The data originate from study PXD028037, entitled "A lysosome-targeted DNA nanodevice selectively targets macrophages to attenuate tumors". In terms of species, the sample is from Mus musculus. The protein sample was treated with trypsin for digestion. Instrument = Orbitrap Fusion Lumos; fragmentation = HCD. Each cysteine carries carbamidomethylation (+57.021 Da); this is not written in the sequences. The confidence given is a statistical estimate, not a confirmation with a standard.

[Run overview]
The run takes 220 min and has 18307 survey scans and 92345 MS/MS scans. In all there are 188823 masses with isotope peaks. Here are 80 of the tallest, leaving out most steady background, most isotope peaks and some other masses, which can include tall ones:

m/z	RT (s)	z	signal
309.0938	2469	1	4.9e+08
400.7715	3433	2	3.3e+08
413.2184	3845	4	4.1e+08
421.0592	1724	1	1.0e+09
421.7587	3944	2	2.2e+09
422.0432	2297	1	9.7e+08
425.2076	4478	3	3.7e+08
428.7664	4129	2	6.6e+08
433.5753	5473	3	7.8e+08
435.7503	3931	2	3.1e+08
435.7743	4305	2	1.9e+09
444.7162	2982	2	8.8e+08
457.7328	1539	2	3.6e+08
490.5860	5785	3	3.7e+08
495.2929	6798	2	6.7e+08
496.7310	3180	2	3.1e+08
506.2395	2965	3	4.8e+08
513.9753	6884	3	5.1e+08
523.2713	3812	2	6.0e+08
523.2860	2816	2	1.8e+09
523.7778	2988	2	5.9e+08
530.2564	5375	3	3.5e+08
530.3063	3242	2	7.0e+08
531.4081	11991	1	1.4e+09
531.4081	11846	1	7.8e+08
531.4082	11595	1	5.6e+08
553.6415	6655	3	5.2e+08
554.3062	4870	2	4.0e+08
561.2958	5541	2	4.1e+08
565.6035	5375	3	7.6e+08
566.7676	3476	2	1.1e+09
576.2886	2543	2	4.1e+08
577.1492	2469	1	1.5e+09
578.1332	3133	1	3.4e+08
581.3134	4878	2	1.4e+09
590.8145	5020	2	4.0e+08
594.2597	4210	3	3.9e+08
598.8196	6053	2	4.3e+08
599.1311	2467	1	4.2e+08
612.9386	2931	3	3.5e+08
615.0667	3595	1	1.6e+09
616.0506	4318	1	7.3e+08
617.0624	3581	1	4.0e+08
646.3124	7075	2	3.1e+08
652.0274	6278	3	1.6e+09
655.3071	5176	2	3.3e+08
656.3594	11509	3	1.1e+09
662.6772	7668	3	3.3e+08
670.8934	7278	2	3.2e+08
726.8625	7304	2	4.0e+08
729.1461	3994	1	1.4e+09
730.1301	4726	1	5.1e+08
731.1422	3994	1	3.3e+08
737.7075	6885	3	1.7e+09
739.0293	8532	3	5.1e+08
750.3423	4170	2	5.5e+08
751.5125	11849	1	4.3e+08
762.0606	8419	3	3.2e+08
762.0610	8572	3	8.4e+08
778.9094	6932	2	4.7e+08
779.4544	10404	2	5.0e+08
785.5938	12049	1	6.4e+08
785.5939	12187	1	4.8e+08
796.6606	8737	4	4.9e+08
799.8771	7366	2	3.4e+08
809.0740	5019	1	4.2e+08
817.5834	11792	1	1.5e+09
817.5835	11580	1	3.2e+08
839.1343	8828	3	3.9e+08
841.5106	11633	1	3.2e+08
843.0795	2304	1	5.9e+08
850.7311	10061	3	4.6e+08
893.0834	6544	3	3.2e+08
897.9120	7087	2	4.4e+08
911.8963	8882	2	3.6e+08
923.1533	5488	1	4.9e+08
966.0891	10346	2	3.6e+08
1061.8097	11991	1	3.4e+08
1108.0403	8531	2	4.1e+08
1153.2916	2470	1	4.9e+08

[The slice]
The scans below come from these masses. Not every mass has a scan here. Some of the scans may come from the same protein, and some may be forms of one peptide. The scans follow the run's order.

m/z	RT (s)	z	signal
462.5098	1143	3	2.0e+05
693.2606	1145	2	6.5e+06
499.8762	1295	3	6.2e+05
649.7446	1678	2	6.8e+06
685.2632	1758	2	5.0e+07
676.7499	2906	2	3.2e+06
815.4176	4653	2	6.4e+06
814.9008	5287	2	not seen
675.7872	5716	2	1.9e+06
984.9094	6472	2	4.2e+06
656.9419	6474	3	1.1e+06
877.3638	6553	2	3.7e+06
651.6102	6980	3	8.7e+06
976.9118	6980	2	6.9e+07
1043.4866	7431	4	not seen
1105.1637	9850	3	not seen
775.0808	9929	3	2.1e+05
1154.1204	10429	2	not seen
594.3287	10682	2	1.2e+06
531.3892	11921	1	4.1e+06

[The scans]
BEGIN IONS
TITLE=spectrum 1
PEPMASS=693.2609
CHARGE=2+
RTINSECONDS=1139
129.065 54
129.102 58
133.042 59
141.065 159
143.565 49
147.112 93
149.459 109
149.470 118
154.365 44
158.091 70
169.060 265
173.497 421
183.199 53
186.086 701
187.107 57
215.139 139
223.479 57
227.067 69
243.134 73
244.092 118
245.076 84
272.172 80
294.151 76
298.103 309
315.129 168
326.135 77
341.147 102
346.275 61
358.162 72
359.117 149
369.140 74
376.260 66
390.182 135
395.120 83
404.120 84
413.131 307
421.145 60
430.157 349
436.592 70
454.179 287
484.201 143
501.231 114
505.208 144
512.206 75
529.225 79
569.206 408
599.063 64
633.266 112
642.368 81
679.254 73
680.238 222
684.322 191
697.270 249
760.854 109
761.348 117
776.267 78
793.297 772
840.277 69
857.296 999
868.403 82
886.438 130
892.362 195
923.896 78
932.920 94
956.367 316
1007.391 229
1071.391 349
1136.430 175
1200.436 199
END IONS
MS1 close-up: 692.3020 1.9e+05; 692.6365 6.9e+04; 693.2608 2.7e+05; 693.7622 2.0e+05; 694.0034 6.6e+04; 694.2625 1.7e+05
Fragment matches:
mz,ion
129.102,y1-18
133.042,imm C(cam)
147.112,y1
158.091,a2
169.060,b2-17
186.086,b2
227.067,internal ED-18
244.092,internal NE
245.076,internal ED
294.151,y2
298.103,b3-17
315.129,b3
359.117,internal NED
390.182,y3-64
404.120,internal CQD
413.131,b4-17
430.157,b4
454.179,y3
501.231,a5
505.208,y4-64
512.206,b5-17
529.225,b5
569.206,y4
633.266,y5-64
679.254,y5-18
680.238,y5-17
697.270,y5
793.297,y6-64
840.277,y6-17
857.296,y6
892.362,y7-64
956.367,y7
1007.391,y8-64
1071.391,y8
1136.430,y9-64
1200.436,y9
Peptide call: ANEDVCQDCM(ox)K 99%

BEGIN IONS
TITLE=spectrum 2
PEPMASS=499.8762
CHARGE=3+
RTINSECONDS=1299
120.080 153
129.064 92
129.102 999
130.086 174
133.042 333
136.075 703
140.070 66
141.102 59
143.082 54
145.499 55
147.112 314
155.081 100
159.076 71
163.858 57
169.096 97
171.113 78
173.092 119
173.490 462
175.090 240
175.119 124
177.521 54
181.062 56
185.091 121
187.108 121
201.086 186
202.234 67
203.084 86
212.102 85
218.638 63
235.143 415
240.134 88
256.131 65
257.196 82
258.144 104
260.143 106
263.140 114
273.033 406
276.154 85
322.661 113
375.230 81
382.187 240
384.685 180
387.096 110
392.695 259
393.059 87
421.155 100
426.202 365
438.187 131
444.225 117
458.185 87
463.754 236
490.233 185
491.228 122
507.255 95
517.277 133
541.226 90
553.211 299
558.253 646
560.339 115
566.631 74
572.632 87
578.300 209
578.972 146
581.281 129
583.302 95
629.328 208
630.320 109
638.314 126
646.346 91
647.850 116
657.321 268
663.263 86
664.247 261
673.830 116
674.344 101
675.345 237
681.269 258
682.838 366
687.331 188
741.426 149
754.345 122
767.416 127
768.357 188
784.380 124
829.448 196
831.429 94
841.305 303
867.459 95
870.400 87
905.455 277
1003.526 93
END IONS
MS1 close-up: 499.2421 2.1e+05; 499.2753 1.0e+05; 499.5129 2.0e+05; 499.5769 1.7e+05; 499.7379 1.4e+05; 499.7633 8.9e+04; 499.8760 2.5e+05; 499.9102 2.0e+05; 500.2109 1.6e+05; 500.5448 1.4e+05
Fragment matches:
mz,ion
129.102,y1-18
130.086,y1-17
133.042,imm C(cam)
147.112,y1
260.143,y2-18
421.155,y6^2
426.202,b4-17
438.187,y3
458.185,internal NEDV
541.226,b5-17
553.211,y4
558.253,b5
629.328,a6
657.321,b6
663.263,y5-18
664.247,y5-17
681.269,y5
841.305,y6
Peptide call: KANEDVCQDCMK 99%

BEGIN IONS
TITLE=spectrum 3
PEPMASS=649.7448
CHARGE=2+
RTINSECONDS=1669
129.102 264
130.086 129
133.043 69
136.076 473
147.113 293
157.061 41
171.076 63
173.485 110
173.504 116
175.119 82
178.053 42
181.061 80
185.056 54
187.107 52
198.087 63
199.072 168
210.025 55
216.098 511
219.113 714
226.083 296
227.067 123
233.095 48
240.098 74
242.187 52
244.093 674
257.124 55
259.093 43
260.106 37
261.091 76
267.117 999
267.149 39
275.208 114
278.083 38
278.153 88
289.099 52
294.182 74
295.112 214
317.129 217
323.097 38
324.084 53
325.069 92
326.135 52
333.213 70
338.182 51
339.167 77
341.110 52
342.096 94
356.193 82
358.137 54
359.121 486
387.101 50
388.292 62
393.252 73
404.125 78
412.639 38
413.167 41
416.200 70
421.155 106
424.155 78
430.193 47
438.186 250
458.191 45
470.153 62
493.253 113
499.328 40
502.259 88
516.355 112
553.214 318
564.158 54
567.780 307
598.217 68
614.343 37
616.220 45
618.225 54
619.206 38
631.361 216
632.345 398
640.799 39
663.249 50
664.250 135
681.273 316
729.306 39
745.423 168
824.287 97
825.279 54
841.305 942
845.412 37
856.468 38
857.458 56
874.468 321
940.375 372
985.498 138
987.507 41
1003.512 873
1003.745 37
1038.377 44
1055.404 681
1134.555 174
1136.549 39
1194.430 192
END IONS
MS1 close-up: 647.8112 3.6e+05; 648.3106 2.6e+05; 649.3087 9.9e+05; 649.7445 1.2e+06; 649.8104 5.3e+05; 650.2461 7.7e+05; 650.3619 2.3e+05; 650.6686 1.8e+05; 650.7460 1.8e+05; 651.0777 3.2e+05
Relative to scan 2, this peptide measures about 199.13 Da lighter. The peaks in common include that scan's y1, y3, y4, y5, y6 and y6^2. Shifted by that mass: that scan's b5 to 359.121 (b3 here), b6 to 458.191 (b4 here).
Fragment matches:
mz,ion
129.102,y1-18
130.086,y1-17
133.043,imm C(cam)
147.113,y1
216.098,a2
226.083,b2-18
227.067,b2-17
244.093,b2
278.153,y2
341.110,b3-18
342.096,b3-17
359.121,b3
404.125,internal CQD
412.639,y6-17^2
421.155,y6^2
430.193,a4
438.186,y3
458.191,b4
553.214,y4
564.158,internal CQDC
618.225,b5
664.250,y5-17
681.273,y5
824.287,y6-17
841.305,y6
940.375,y7
1038.377,y8-17
1055.404,y8
Peptide call: NEDVCQDCMK 99%

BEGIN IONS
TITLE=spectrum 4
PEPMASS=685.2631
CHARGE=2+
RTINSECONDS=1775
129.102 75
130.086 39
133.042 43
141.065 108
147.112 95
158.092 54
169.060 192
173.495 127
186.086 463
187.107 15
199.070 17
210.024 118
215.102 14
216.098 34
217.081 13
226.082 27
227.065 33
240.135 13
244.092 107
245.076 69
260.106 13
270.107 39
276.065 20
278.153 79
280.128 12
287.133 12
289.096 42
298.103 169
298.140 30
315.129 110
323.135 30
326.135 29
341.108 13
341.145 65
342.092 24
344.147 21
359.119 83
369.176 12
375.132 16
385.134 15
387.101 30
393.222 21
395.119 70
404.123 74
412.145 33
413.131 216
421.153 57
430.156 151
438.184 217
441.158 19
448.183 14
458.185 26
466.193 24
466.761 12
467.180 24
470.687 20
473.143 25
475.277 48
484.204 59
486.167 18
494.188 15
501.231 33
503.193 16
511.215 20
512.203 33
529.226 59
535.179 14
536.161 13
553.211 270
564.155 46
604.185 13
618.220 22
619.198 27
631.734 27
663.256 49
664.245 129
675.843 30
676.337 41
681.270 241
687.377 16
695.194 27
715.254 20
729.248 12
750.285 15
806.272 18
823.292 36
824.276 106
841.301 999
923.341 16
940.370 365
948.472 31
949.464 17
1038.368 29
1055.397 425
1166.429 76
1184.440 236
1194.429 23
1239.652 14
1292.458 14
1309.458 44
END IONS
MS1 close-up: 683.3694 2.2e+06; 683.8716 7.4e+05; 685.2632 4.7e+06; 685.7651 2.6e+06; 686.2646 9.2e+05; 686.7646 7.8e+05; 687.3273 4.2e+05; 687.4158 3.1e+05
Relative to scan 1, this peptide measures about 16.00 Da lighter. Recurring here: scan 1's b2, b3, b4, b5 and y1. Moved by the same mass: that scan's y2 to 278.153, y3 to 438.184, y4 to 553.211, y5 to 681.270, y6 to 841.301.
Fragment matches:
mz,ion
129.102,y1-18
130.086,y1-17
133.042,imm C(cam)
147.112,y1
158.092,a2
169.060,b2-17
186.086,b2
187.107,internal DV-28
215.102,internal DV
216.098,internal NE-28
217.081,internal ED-28
226.082,internal NE-18
227.065,internal ED-18
244.092,internal NE
245.076,internal ED
260.106,internal VC
276.065,internal DC
278.153,y2
287.133,a3
289.096,internal CQ
298.103,b3-17
315.129,b3
326.135,internal EDV-18
341.108,internal NED-18
344.147,internal EDV
359.119,internal NED
375.132,internal DVC
404.123,internal CQD
412.145,b4-18
413.131,b4-17
421.153,y6^2
430.156,b4
438.184,y3
458.185,internal NEDV
470.687,y7^2
501.231,a5
503.193,internal DVCQ
511.215,b5-18
512.203,b5-17
529.226,b5
553.211,y4
564.155,internal CQDC
663.256,y5-18
664.245,y5-17
681.270,y5
823.292,y6-18
824.276,y6-17
841.301,y6
923.341,y7-17
940.370,y7
1038.368,y8-17
1055.397,y8
1166.429,y9-18
1184.440,y9
Peptide call: ANEDVCQDCMK 99%

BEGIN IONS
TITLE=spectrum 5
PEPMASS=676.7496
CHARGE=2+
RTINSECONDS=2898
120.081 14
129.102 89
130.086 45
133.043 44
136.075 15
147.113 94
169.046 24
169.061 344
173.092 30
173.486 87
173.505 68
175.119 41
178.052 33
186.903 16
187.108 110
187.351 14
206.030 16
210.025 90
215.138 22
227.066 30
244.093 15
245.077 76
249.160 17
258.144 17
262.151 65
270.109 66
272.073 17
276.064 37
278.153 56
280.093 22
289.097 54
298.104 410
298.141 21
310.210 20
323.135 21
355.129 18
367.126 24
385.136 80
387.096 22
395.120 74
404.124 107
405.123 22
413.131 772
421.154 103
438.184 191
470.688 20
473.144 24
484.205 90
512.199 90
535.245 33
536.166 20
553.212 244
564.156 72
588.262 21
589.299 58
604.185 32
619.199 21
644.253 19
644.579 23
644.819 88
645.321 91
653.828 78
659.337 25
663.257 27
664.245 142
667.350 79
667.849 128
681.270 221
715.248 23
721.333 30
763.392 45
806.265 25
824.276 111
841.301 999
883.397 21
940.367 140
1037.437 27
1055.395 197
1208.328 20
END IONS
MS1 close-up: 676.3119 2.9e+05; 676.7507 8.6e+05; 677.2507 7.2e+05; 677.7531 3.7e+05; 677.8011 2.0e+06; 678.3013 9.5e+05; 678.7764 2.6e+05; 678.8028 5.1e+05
Compared with scan 4, the neutral mass is about 17.03 Da lighter. The peaks in common include that scan's y3, y4, y5, y6, y6^2, y7, y7^2 and y8. Shifted by that mass: scan 4's b2 to 169.061, b3 to 298.104, b4 to 413.131, b5 to 512.199.
Fragment matches:
mz,ion
129.102,y1-18
130.086,y1-17
133.043,imm C(cam)
147.113,y1
169.061,b2
227.066,internal N(-nh3)E
244.093,internal QD
245.077,internal ED
270.109,a3
276.064,internal DC
278.153,y2
280.093,b3-18
289.097,internal CQ
298.104,b3
385.136,a4
395.120,b4-18
404.124,internal CQD
413.131,b4
421.154,y6^2
438.184,y3
470.688,y7^2
484.205,a5
512.199,b5
553.212,y4
564.156,internal CQDC
663.257,y5-18
664.245,y5-17
681.270,y5
824.276,y6-17
841.301,y6
940.367,y7
1055.395,y8
Peptide call: AN(-nh3)EDVCQDCMK 75%

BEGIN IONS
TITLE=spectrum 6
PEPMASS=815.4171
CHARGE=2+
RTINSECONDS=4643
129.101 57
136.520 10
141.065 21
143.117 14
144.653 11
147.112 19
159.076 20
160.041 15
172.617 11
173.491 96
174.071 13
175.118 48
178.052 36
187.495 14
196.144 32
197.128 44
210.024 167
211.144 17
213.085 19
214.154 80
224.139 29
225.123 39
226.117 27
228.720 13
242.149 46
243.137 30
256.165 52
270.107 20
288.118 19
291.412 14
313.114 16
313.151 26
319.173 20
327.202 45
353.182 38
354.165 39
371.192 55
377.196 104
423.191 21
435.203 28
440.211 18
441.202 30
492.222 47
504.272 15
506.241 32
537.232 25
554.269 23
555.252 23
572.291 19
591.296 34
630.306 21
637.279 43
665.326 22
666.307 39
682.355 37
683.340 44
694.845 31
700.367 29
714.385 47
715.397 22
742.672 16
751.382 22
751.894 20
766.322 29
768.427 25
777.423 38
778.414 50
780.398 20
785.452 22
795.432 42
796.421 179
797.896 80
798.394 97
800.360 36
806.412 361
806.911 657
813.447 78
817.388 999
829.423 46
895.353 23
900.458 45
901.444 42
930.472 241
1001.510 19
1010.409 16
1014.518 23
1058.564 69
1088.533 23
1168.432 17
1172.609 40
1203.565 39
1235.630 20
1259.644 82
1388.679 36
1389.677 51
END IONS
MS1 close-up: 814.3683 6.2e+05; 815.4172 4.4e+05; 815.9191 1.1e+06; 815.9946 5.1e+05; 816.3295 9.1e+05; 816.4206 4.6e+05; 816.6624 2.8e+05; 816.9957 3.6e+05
Fragment matches:
mz,ion
175.118,y1
211.144,internal IP
214.154,a2
224.139,b2-18
225.123,b2-17
242.149,b2
353.182,b3-18
354.165,b3-17
371.192,b3
377.196,y3
440.211,b4-18
441.202,b4-17
492.222,y4
591.296,y5
682.355,b6-18
683.340,b6-17
694.845,y12^2
700.367,b6
751.382,y13^2
785.452,a7
795.432,b7-18
796.421,b7-17
800.360,y7-17
806.412,precursor-18^2
806.911,precursor-17^2
813.447,b7
817.388,y7
930.472,y8
1058.564,y9
1172.609,y10
1235.630,b11-18
1259.644,y11
1388.679,y12
1389.677,y12 iso1
Peptide call: QLESNKIPEVDMAR 99%

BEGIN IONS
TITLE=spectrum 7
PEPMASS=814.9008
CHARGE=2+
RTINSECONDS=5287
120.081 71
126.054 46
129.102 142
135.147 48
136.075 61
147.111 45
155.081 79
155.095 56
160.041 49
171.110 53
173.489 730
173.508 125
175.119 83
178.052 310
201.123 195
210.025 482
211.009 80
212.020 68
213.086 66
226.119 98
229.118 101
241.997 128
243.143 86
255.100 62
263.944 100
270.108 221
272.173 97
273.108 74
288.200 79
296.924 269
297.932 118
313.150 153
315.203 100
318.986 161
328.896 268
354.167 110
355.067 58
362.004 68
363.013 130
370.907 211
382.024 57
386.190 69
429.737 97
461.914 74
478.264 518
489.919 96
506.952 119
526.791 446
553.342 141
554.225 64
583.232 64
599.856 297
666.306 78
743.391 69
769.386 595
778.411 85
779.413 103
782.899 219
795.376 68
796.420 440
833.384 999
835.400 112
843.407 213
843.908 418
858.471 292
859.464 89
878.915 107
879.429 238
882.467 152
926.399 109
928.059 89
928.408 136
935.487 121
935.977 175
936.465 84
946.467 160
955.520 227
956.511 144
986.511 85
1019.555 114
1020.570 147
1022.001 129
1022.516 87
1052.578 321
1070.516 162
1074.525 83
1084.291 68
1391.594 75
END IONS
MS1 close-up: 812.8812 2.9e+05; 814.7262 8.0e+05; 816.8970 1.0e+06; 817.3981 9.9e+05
Fragment matches:
mz,ion
175.119,y1
354.167,b3
666.306,b6-17
769.386,y7-64
778.411,b7-18
782.899,precursor-64^2
796.420,b7
833.384,y7
882.467,y8-64
946.467,y8
1022.516,b9
Peptide call: (pyro)-QLESNKIPEVDM(ox)AR 90%

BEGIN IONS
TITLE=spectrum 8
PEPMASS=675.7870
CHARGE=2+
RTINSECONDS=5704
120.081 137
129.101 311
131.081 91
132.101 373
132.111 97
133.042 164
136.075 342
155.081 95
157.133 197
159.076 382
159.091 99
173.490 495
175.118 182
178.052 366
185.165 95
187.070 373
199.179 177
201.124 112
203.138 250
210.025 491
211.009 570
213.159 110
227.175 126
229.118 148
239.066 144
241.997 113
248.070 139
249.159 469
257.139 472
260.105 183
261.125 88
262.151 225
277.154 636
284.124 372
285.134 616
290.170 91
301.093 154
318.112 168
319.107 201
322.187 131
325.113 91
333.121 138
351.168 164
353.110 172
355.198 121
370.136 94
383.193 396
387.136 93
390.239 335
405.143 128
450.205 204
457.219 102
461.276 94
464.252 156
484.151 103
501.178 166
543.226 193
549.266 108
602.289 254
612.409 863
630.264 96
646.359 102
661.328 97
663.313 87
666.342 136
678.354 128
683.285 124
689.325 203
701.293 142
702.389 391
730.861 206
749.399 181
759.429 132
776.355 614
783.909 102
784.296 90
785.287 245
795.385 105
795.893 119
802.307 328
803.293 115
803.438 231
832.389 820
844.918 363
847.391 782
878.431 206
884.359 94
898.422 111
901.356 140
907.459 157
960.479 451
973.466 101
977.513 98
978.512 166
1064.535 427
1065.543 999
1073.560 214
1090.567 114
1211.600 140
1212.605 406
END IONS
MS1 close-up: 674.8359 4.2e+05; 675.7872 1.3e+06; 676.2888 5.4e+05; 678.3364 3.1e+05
Fragment matches:
mz,ion
132.101,y1
133.042,imm C(cam)
159.076,a2
187.070,b2
203.138,y2
290.170,y3
318.112,b3
387.136,b4-18
405.143,b4
450.205,y4
501.178,b5-18
549.266,y5
784.296,b8-18
785.287,b8-17
802.307,b8
832.389,y8
884.359,b9-17
901.356,b9
Peptide call: GEMSNPGEVCSAL 99%

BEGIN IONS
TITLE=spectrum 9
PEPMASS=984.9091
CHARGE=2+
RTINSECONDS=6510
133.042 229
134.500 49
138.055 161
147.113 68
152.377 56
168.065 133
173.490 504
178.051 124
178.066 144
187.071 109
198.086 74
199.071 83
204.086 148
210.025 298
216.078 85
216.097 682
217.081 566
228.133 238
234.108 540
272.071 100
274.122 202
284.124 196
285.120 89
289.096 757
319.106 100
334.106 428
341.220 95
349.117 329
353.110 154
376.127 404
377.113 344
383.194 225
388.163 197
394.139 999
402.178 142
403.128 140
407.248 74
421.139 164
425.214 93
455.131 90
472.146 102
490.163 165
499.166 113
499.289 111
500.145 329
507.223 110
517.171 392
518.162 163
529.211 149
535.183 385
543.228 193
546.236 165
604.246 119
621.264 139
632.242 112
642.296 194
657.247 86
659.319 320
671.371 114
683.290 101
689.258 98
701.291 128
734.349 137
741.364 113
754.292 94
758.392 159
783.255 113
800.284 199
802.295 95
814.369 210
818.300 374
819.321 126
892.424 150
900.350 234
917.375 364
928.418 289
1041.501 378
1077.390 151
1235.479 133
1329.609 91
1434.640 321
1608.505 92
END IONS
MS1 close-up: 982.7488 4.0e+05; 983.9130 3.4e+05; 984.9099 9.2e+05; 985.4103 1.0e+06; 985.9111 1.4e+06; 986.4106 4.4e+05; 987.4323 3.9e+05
Fragment matches:
mz,ion
133.042,imm C(cam)
187.071,b2
216.097,y2-18
217.081,y2-17
228.133,internal LN
234.108,y2
274.122,internal LC
284.124,internal PGE
289.096,internal CQ
319.106,internal CSA
334.106,b3
341.220,internal LNL
349.117,internal M(ox)SN
376.127,y3-18
377.113,y3-17
383.194,internal PGEV
388.163,internal NLC
394.139,y3
402.178,internal LCQ
403.128,b4-18
421.139,b4
507.223,y4
517.171,b5-18
518.162,b5-17
535.183,b5
543.228,internal PGEVC
604.246,y5-17
621.264,y5
632.242,b6
689.258,b7
734.349,y6
800.284,b8-18
818.300,b8
892.424,y8
900.350,b9-17
917.375,b9
1077.390,b10
1235.479,b12
1434.640,y13
Peptide call: GEM(ox)SNPGEVCSALNLCQS 99%

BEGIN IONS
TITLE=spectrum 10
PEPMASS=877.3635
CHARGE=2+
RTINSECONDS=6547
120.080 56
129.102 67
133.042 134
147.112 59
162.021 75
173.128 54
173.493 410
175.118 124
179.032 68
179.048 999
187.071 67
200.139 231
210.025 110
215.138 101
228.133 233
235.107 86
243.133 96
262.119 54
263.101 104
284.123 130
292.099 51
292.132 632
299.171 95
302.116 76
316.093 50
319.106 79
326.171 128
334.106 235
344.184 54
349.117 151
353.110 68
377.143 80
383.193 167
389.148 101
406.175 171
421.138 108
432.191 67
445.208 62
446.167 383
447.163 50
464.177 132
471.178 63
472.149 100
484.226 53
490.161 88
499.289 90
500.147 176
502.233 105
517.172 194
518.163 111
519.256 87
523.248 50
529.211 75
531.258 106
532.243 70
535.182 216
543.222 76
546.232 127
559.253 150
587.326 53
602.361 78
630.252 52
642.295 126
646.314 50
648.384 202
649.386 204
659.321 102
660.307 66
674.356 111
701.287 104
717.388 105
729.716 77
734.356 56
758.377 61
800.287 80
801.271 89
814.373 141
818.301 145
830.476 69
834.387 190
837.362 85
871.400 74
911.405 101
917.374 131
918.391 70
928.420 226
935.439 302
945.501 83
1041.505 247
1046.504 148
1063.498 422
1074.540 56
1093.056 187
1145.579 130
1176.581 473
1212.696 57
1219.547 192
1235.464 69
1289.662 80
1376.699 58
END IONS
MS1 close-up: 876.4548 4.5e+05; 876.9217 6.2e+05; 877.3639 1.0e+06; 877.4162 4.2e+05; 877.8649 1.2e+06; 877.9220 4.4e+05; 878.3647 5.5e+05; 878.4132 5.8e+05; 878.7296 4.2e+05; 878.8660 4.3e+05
Relative to scan 9, the neutral mass is about 215.09 Da lighter. Recurring here: that scan's b2, b3, b4, b5, b8, b9 and b12. Moved by the same mass: scan 9's y3 to 179.048 (y1 here), y4 to 292.132 (y2 here), y5 to 406.175 (y3 here), y6 to 519.256 (y4 here), y13 to 1219.547 (y11 here).
Fragment matches:
mz,ion
133.042,imm C(cam)
179.048,y1
187.071,b2
284.123,internal PGE
292.132,y2
299.171,internal ALN
316.093,b3-18
319.106,internal CSA
334.106,b3
349.117,internal M(ox)SN
383.193,internal PGEV
389.148,y3-17
406.175,y3
421.138,b4
432.191,internal CSAL
446.167,internal M(ox)SNP
502.233,y4-17
517.172,b5-18
519.256,y4
535.182,b5
543.222,internal PGEVC
630.252,internal PGEVCS
659.321,y6-18
660.307,y6-17
800.287,b8-18
801.271,b8-17
818.301,b8
837.362,y7
917.374,b9
1219.547,y11
1235.464,b12
Peptide call: GEM(ox)SNPGEVCSALNLC 99%

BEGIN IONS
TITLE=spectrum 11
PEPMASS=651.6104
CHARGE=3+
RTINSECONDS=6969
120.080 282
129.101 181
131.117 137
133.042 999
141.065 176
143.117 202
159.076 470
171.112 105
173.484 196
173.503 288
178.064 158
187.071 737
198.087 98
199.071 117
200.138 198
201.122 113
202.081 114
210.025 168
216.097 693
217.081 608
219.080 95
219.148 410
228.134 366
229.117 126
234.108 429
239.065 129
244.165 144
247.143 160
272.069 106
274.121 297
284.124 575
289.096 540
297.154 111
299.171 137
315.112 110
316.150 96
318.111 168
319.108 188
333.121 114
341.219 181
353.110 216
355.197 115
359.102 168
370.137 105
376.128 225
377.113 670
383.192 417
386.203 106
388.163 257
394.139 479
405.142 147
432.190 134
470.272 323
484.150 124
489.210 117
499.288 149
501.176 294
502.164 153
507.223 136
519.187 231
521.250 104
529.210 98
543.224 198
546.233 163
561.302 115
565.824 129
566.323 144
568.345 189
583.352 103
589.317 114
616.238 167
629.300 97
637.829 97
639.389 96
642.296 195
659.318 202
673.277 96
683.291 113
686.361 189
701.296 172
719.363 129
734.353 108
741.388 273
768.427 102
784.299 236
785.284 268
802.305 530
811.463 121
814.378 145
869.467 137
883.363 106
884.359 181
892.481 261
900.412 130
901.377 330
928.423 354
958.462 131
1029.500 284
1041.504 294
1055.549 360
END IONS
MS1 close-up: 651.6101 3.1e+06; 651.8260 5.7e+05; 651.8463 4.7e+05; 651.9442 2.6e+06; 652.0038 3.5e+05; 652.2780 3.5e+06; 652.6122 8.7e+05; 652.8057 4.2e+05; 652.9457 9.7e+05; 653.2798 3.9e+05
Relative to scan 9, the neutral mass is about 15.99 Da lighter. The peaks in common include that scan's b2, y2, y3, y4 and y6. Shifted by that mass: that scan's b3 to 318.111, b4 to 405.142, b5 to 519.187, b6 to 616.238, b8 to 802.305.
Fragment matches:
mz,ion
133.042,imm C(cam)
159.076,a2
187.071,b2
216.097,y2-18
217.081,y2-17
234.108,y2
284.124,internal PGE
299.171,internal ALN
315.112,internal MSN-18
318.111,b3
319.108,internal CSA
333.121,internal MSN
341.219,internal LNL
376.128,y3-18
377.113,y3-17
383.192,internal PGEV
386.203,internal SALN
388.163,internal NLC
394.139,y3
405.142,b4
432.190,internal CSAL
489.210,y4-18
501.176,b5-18
502.164,b5-17
507.223,y4
519.187,b5
543.224,internal PGEVC
616.238,b6
734.353,y6
784.299,b8-18
785.284,b8-17
802.305,b8
883.363,b9-18
901.377,b9
Peptide call: GEMSNPGEVCSALNLCQS 99%

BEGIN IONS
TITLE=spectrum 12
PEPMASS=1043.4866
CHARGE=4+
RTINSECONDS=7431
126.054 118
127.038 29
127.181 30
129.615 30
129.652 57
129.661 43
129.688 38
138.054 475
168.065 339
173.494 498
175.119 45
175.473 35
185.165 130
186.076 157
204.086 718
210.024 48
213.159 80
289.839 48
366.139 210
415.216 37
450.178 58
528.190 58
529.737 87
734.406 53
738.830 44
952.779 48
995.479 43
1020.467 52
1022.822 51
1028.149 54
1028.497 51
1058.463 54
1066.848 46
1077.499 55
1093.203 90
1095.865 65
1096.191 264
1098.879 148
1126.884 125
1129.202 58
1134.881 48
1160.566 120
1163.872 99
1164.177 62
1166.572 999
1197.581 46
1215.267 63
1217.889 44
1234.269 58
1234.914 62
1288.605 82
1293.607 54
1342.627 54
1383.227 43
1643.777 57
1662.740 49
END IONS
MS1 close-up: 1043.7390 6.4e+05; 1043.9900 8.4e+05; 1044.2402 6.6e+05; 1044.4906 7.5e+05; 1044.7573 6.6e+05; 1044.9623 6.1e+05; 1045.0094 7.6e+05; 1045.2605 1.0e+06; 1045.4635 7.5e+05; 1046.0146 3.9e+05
Fragment matches:
mz,ion
138.054,HexNAc fragment oxonium
168.065,HexNAc-2H2O oxonium
175.119,y1
185.165,a2
186.076,HexNAc-H2O oxonium
204.086,HexNAc oxonium
213.159,b2
366.139,HexHexNAc oxonium
415.216,b4
450.178,y3
528.190,Hex2HexNAc oxonium
529.737,y8^2
738.830,y12^2
1028.149,y27^3
1058.463,y8
1098.879,Y0^3
1166.572,Y1^3
1215.267,Y1+Fuc^3
1234.269,Y2^3
Peptide call: LVSDVQTAVKTN(HexNAc2Hex2Fuc1)SSFIQGFVDHVKEDCDR 90%

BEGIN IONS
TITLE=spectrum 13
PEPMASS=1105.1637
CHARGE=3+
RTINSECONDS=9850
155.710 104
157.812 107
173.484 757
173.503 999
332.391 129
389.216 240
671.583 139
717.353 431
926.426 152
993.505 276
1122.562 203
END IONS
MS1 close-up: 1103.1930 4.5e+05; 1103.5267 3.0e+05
Fragment matches:
mz,ion
389.216,y3
717.353,y6
993.505,y8
1122.562,y9
Peptide call: GEM(ox)SNPGEVCSALNLCQSLQEYLAEQNQK 60%

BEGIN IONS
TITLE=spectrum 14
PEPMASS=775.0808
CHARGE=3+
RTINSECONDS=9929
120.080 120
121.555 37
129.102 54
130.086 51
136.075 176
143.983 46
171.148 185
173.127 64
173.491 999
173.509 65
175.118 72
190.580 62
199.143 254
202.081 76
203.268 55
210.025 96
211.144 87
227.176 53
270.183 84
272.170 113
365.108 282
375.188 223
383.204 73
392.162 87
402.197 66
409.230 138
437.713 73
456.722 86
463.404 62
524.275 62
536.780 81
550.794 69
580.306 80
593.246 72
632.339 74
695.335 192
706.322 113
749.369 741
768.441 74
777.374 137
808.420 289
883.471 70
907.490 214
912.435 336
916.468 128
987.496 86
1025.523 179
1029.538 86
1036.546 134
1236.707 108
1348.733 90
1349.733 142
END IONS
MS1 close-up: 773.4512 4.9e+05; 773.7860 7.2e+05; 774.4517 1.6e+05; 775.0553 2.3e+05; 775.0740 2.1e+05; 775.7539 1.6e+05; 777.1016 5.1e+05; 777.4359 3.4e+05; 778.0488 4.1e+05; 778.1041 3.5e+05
Fragment matches:
mz,ion
120.080,imm F
136.075,imm Y
171.148,a2
175.118,y1
199.143,b2
270.183,b3
272.170,y2
375.188,y6^2
392.162,internal PFM(ox)
409.230,y3
456.722,y7^2
706.322,internal PFM(ox)SNI
749.369,y6
912.435,y7
1025.523,y8
1348.733,y11
1349.733,y11 iso1
Peptide call: VVAPFM(ox)SNIPLLLYPQDHPR 90%
Further peaks fit a co-eluting peptide: SVAHLFIDETSSEVLDELYR (3+, m/z 775.05): y4 580.306, y5 695.335, b7 768.441, y6 808.420, b8 883.471, y7 907.490

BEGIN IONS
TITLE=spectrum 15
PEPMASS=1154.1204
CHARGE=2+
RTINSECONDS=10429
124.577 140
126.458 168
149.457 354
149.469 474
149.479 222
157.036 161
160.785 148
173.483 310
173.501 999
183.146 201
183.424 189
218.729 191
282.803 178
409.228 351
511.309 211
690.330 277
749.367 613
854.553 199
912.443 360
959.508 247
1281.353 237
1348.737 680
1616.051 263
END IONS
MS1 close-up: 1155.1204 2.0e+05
Relative to scan 14, the neutral mass is about 15.99 Da lighter. Shared peaks include scan 14's y3, y6, y7 and y11.
Fragment matches:
mz,ion
409.228,y3
690.330,internal PFMSNI
749.367,y6
912.443,y7
959.508,b9
1348.737,y11
Peptide call: VVAPFMSNIPLLLYPQDHPR 60%

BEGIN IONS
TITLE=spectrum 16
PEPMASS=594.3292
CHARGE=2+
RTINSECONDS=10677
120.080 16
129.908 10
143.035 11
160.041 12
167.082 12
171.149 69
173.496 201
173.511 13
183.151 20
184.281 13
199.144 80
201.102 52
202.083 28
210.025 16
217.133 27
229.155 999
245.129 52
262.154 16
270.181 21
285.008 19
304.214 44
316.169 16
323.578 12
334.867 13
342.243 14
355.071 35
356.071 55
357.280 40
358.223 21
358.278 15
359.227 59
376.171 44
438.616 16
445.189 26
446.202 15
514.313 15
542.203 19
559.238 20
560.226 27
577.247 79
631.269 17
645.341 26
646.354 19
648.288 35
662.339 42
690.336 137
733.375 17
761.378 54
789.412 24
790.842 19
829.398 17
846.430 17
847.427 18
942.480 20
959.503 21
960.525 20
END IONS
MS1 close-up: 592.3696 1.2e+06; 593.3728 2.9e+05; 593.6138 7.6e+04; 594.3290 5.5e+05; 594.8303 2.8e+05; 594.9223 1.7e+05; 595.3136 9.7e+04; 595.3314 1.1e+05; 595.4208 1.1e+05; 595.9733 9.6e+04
Fragment matches:
mz,ion
120.080,imm F
171.149,a2
199.144,b2
202.083,internal SN
217.133,internal PF-28
229.155,y2
245.129,internal PF
270.181,b3
342.243,y3
376.171,internal PFM
577.247,internal PFMSN
645.341,b6
829.398,b8-17
846.430,b8
847.427,b8 iso1
942.480,b9-17
959.503,b9
Peptide call: VVAPFMSNIPL 99%

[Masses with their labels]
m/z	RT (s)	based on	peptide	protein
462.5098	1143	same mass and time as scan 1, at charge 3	ANEDVCQDCM(ox)K	Psap
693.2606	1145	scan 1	ANEDVCQDCM(ox)K	Psap
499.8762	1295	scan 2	KANEDVCQDCMK	Psap
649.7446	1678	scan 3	NEDVCQDCMK	Psap
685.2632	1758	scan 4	ANEDVCQDCMK	Psap
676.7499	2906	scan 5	AN(-nh3)EDVCQDCMK (uncertain)	Psap, if the peptide is right
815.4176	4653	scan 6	QLESNKIPEVDMAR	Psap
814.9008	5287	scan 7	(pyro)-QLESNKIPEVDM(ox)AR	Psap
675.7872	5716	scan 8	GEMSNPGEVCSAL	Psap
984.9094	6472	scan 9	GEM(ox)SNPGEVCSALNLCQS	Psap
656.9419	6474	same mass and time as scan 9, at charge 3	GEM(ox)SNPGEVCSALNLCQS	Psap
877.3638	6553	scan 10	GEM(ox)SNPGEVCSALNLC	Psap
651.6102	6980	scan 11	GEMSNPGEVCSALNLCQS	Psap
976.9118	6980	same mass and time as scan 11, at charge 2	GEMSNPGEVCSALNLCQS	Psap
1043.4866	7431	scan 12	LVSDVQTAVKTN(HexNAc2Hex2Fuc1)SSFIQGFVDHVKEDCDR	Psap
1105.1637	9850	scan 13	GEM(ox)SNPGEVCSALNLCQSLQEYLAEQNQK (uncertain)	Psap, if the peptide is right
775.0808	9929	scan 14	VVAPFM(ox)SNIPLLLYPQDHPR	Psap
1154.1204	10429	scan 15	VVAPFMSNIPLLLYPQDHPR (uncertain)	Psap, if the peptide is right
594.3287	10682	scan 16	VVAPFMSNIPL	Psap
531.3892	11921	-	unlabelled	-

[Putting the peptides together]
- Scans 1, 2, 3, 4, 6, 7, 8, 9, 10, 11, 12, 14 and 16: 10 peptides of Prosaposin (Psap, Q61207). These scans cover residues 123-140, 152-185 and 191-231 of its 557 residues. Scans 5, 13 and 15 may belong here too.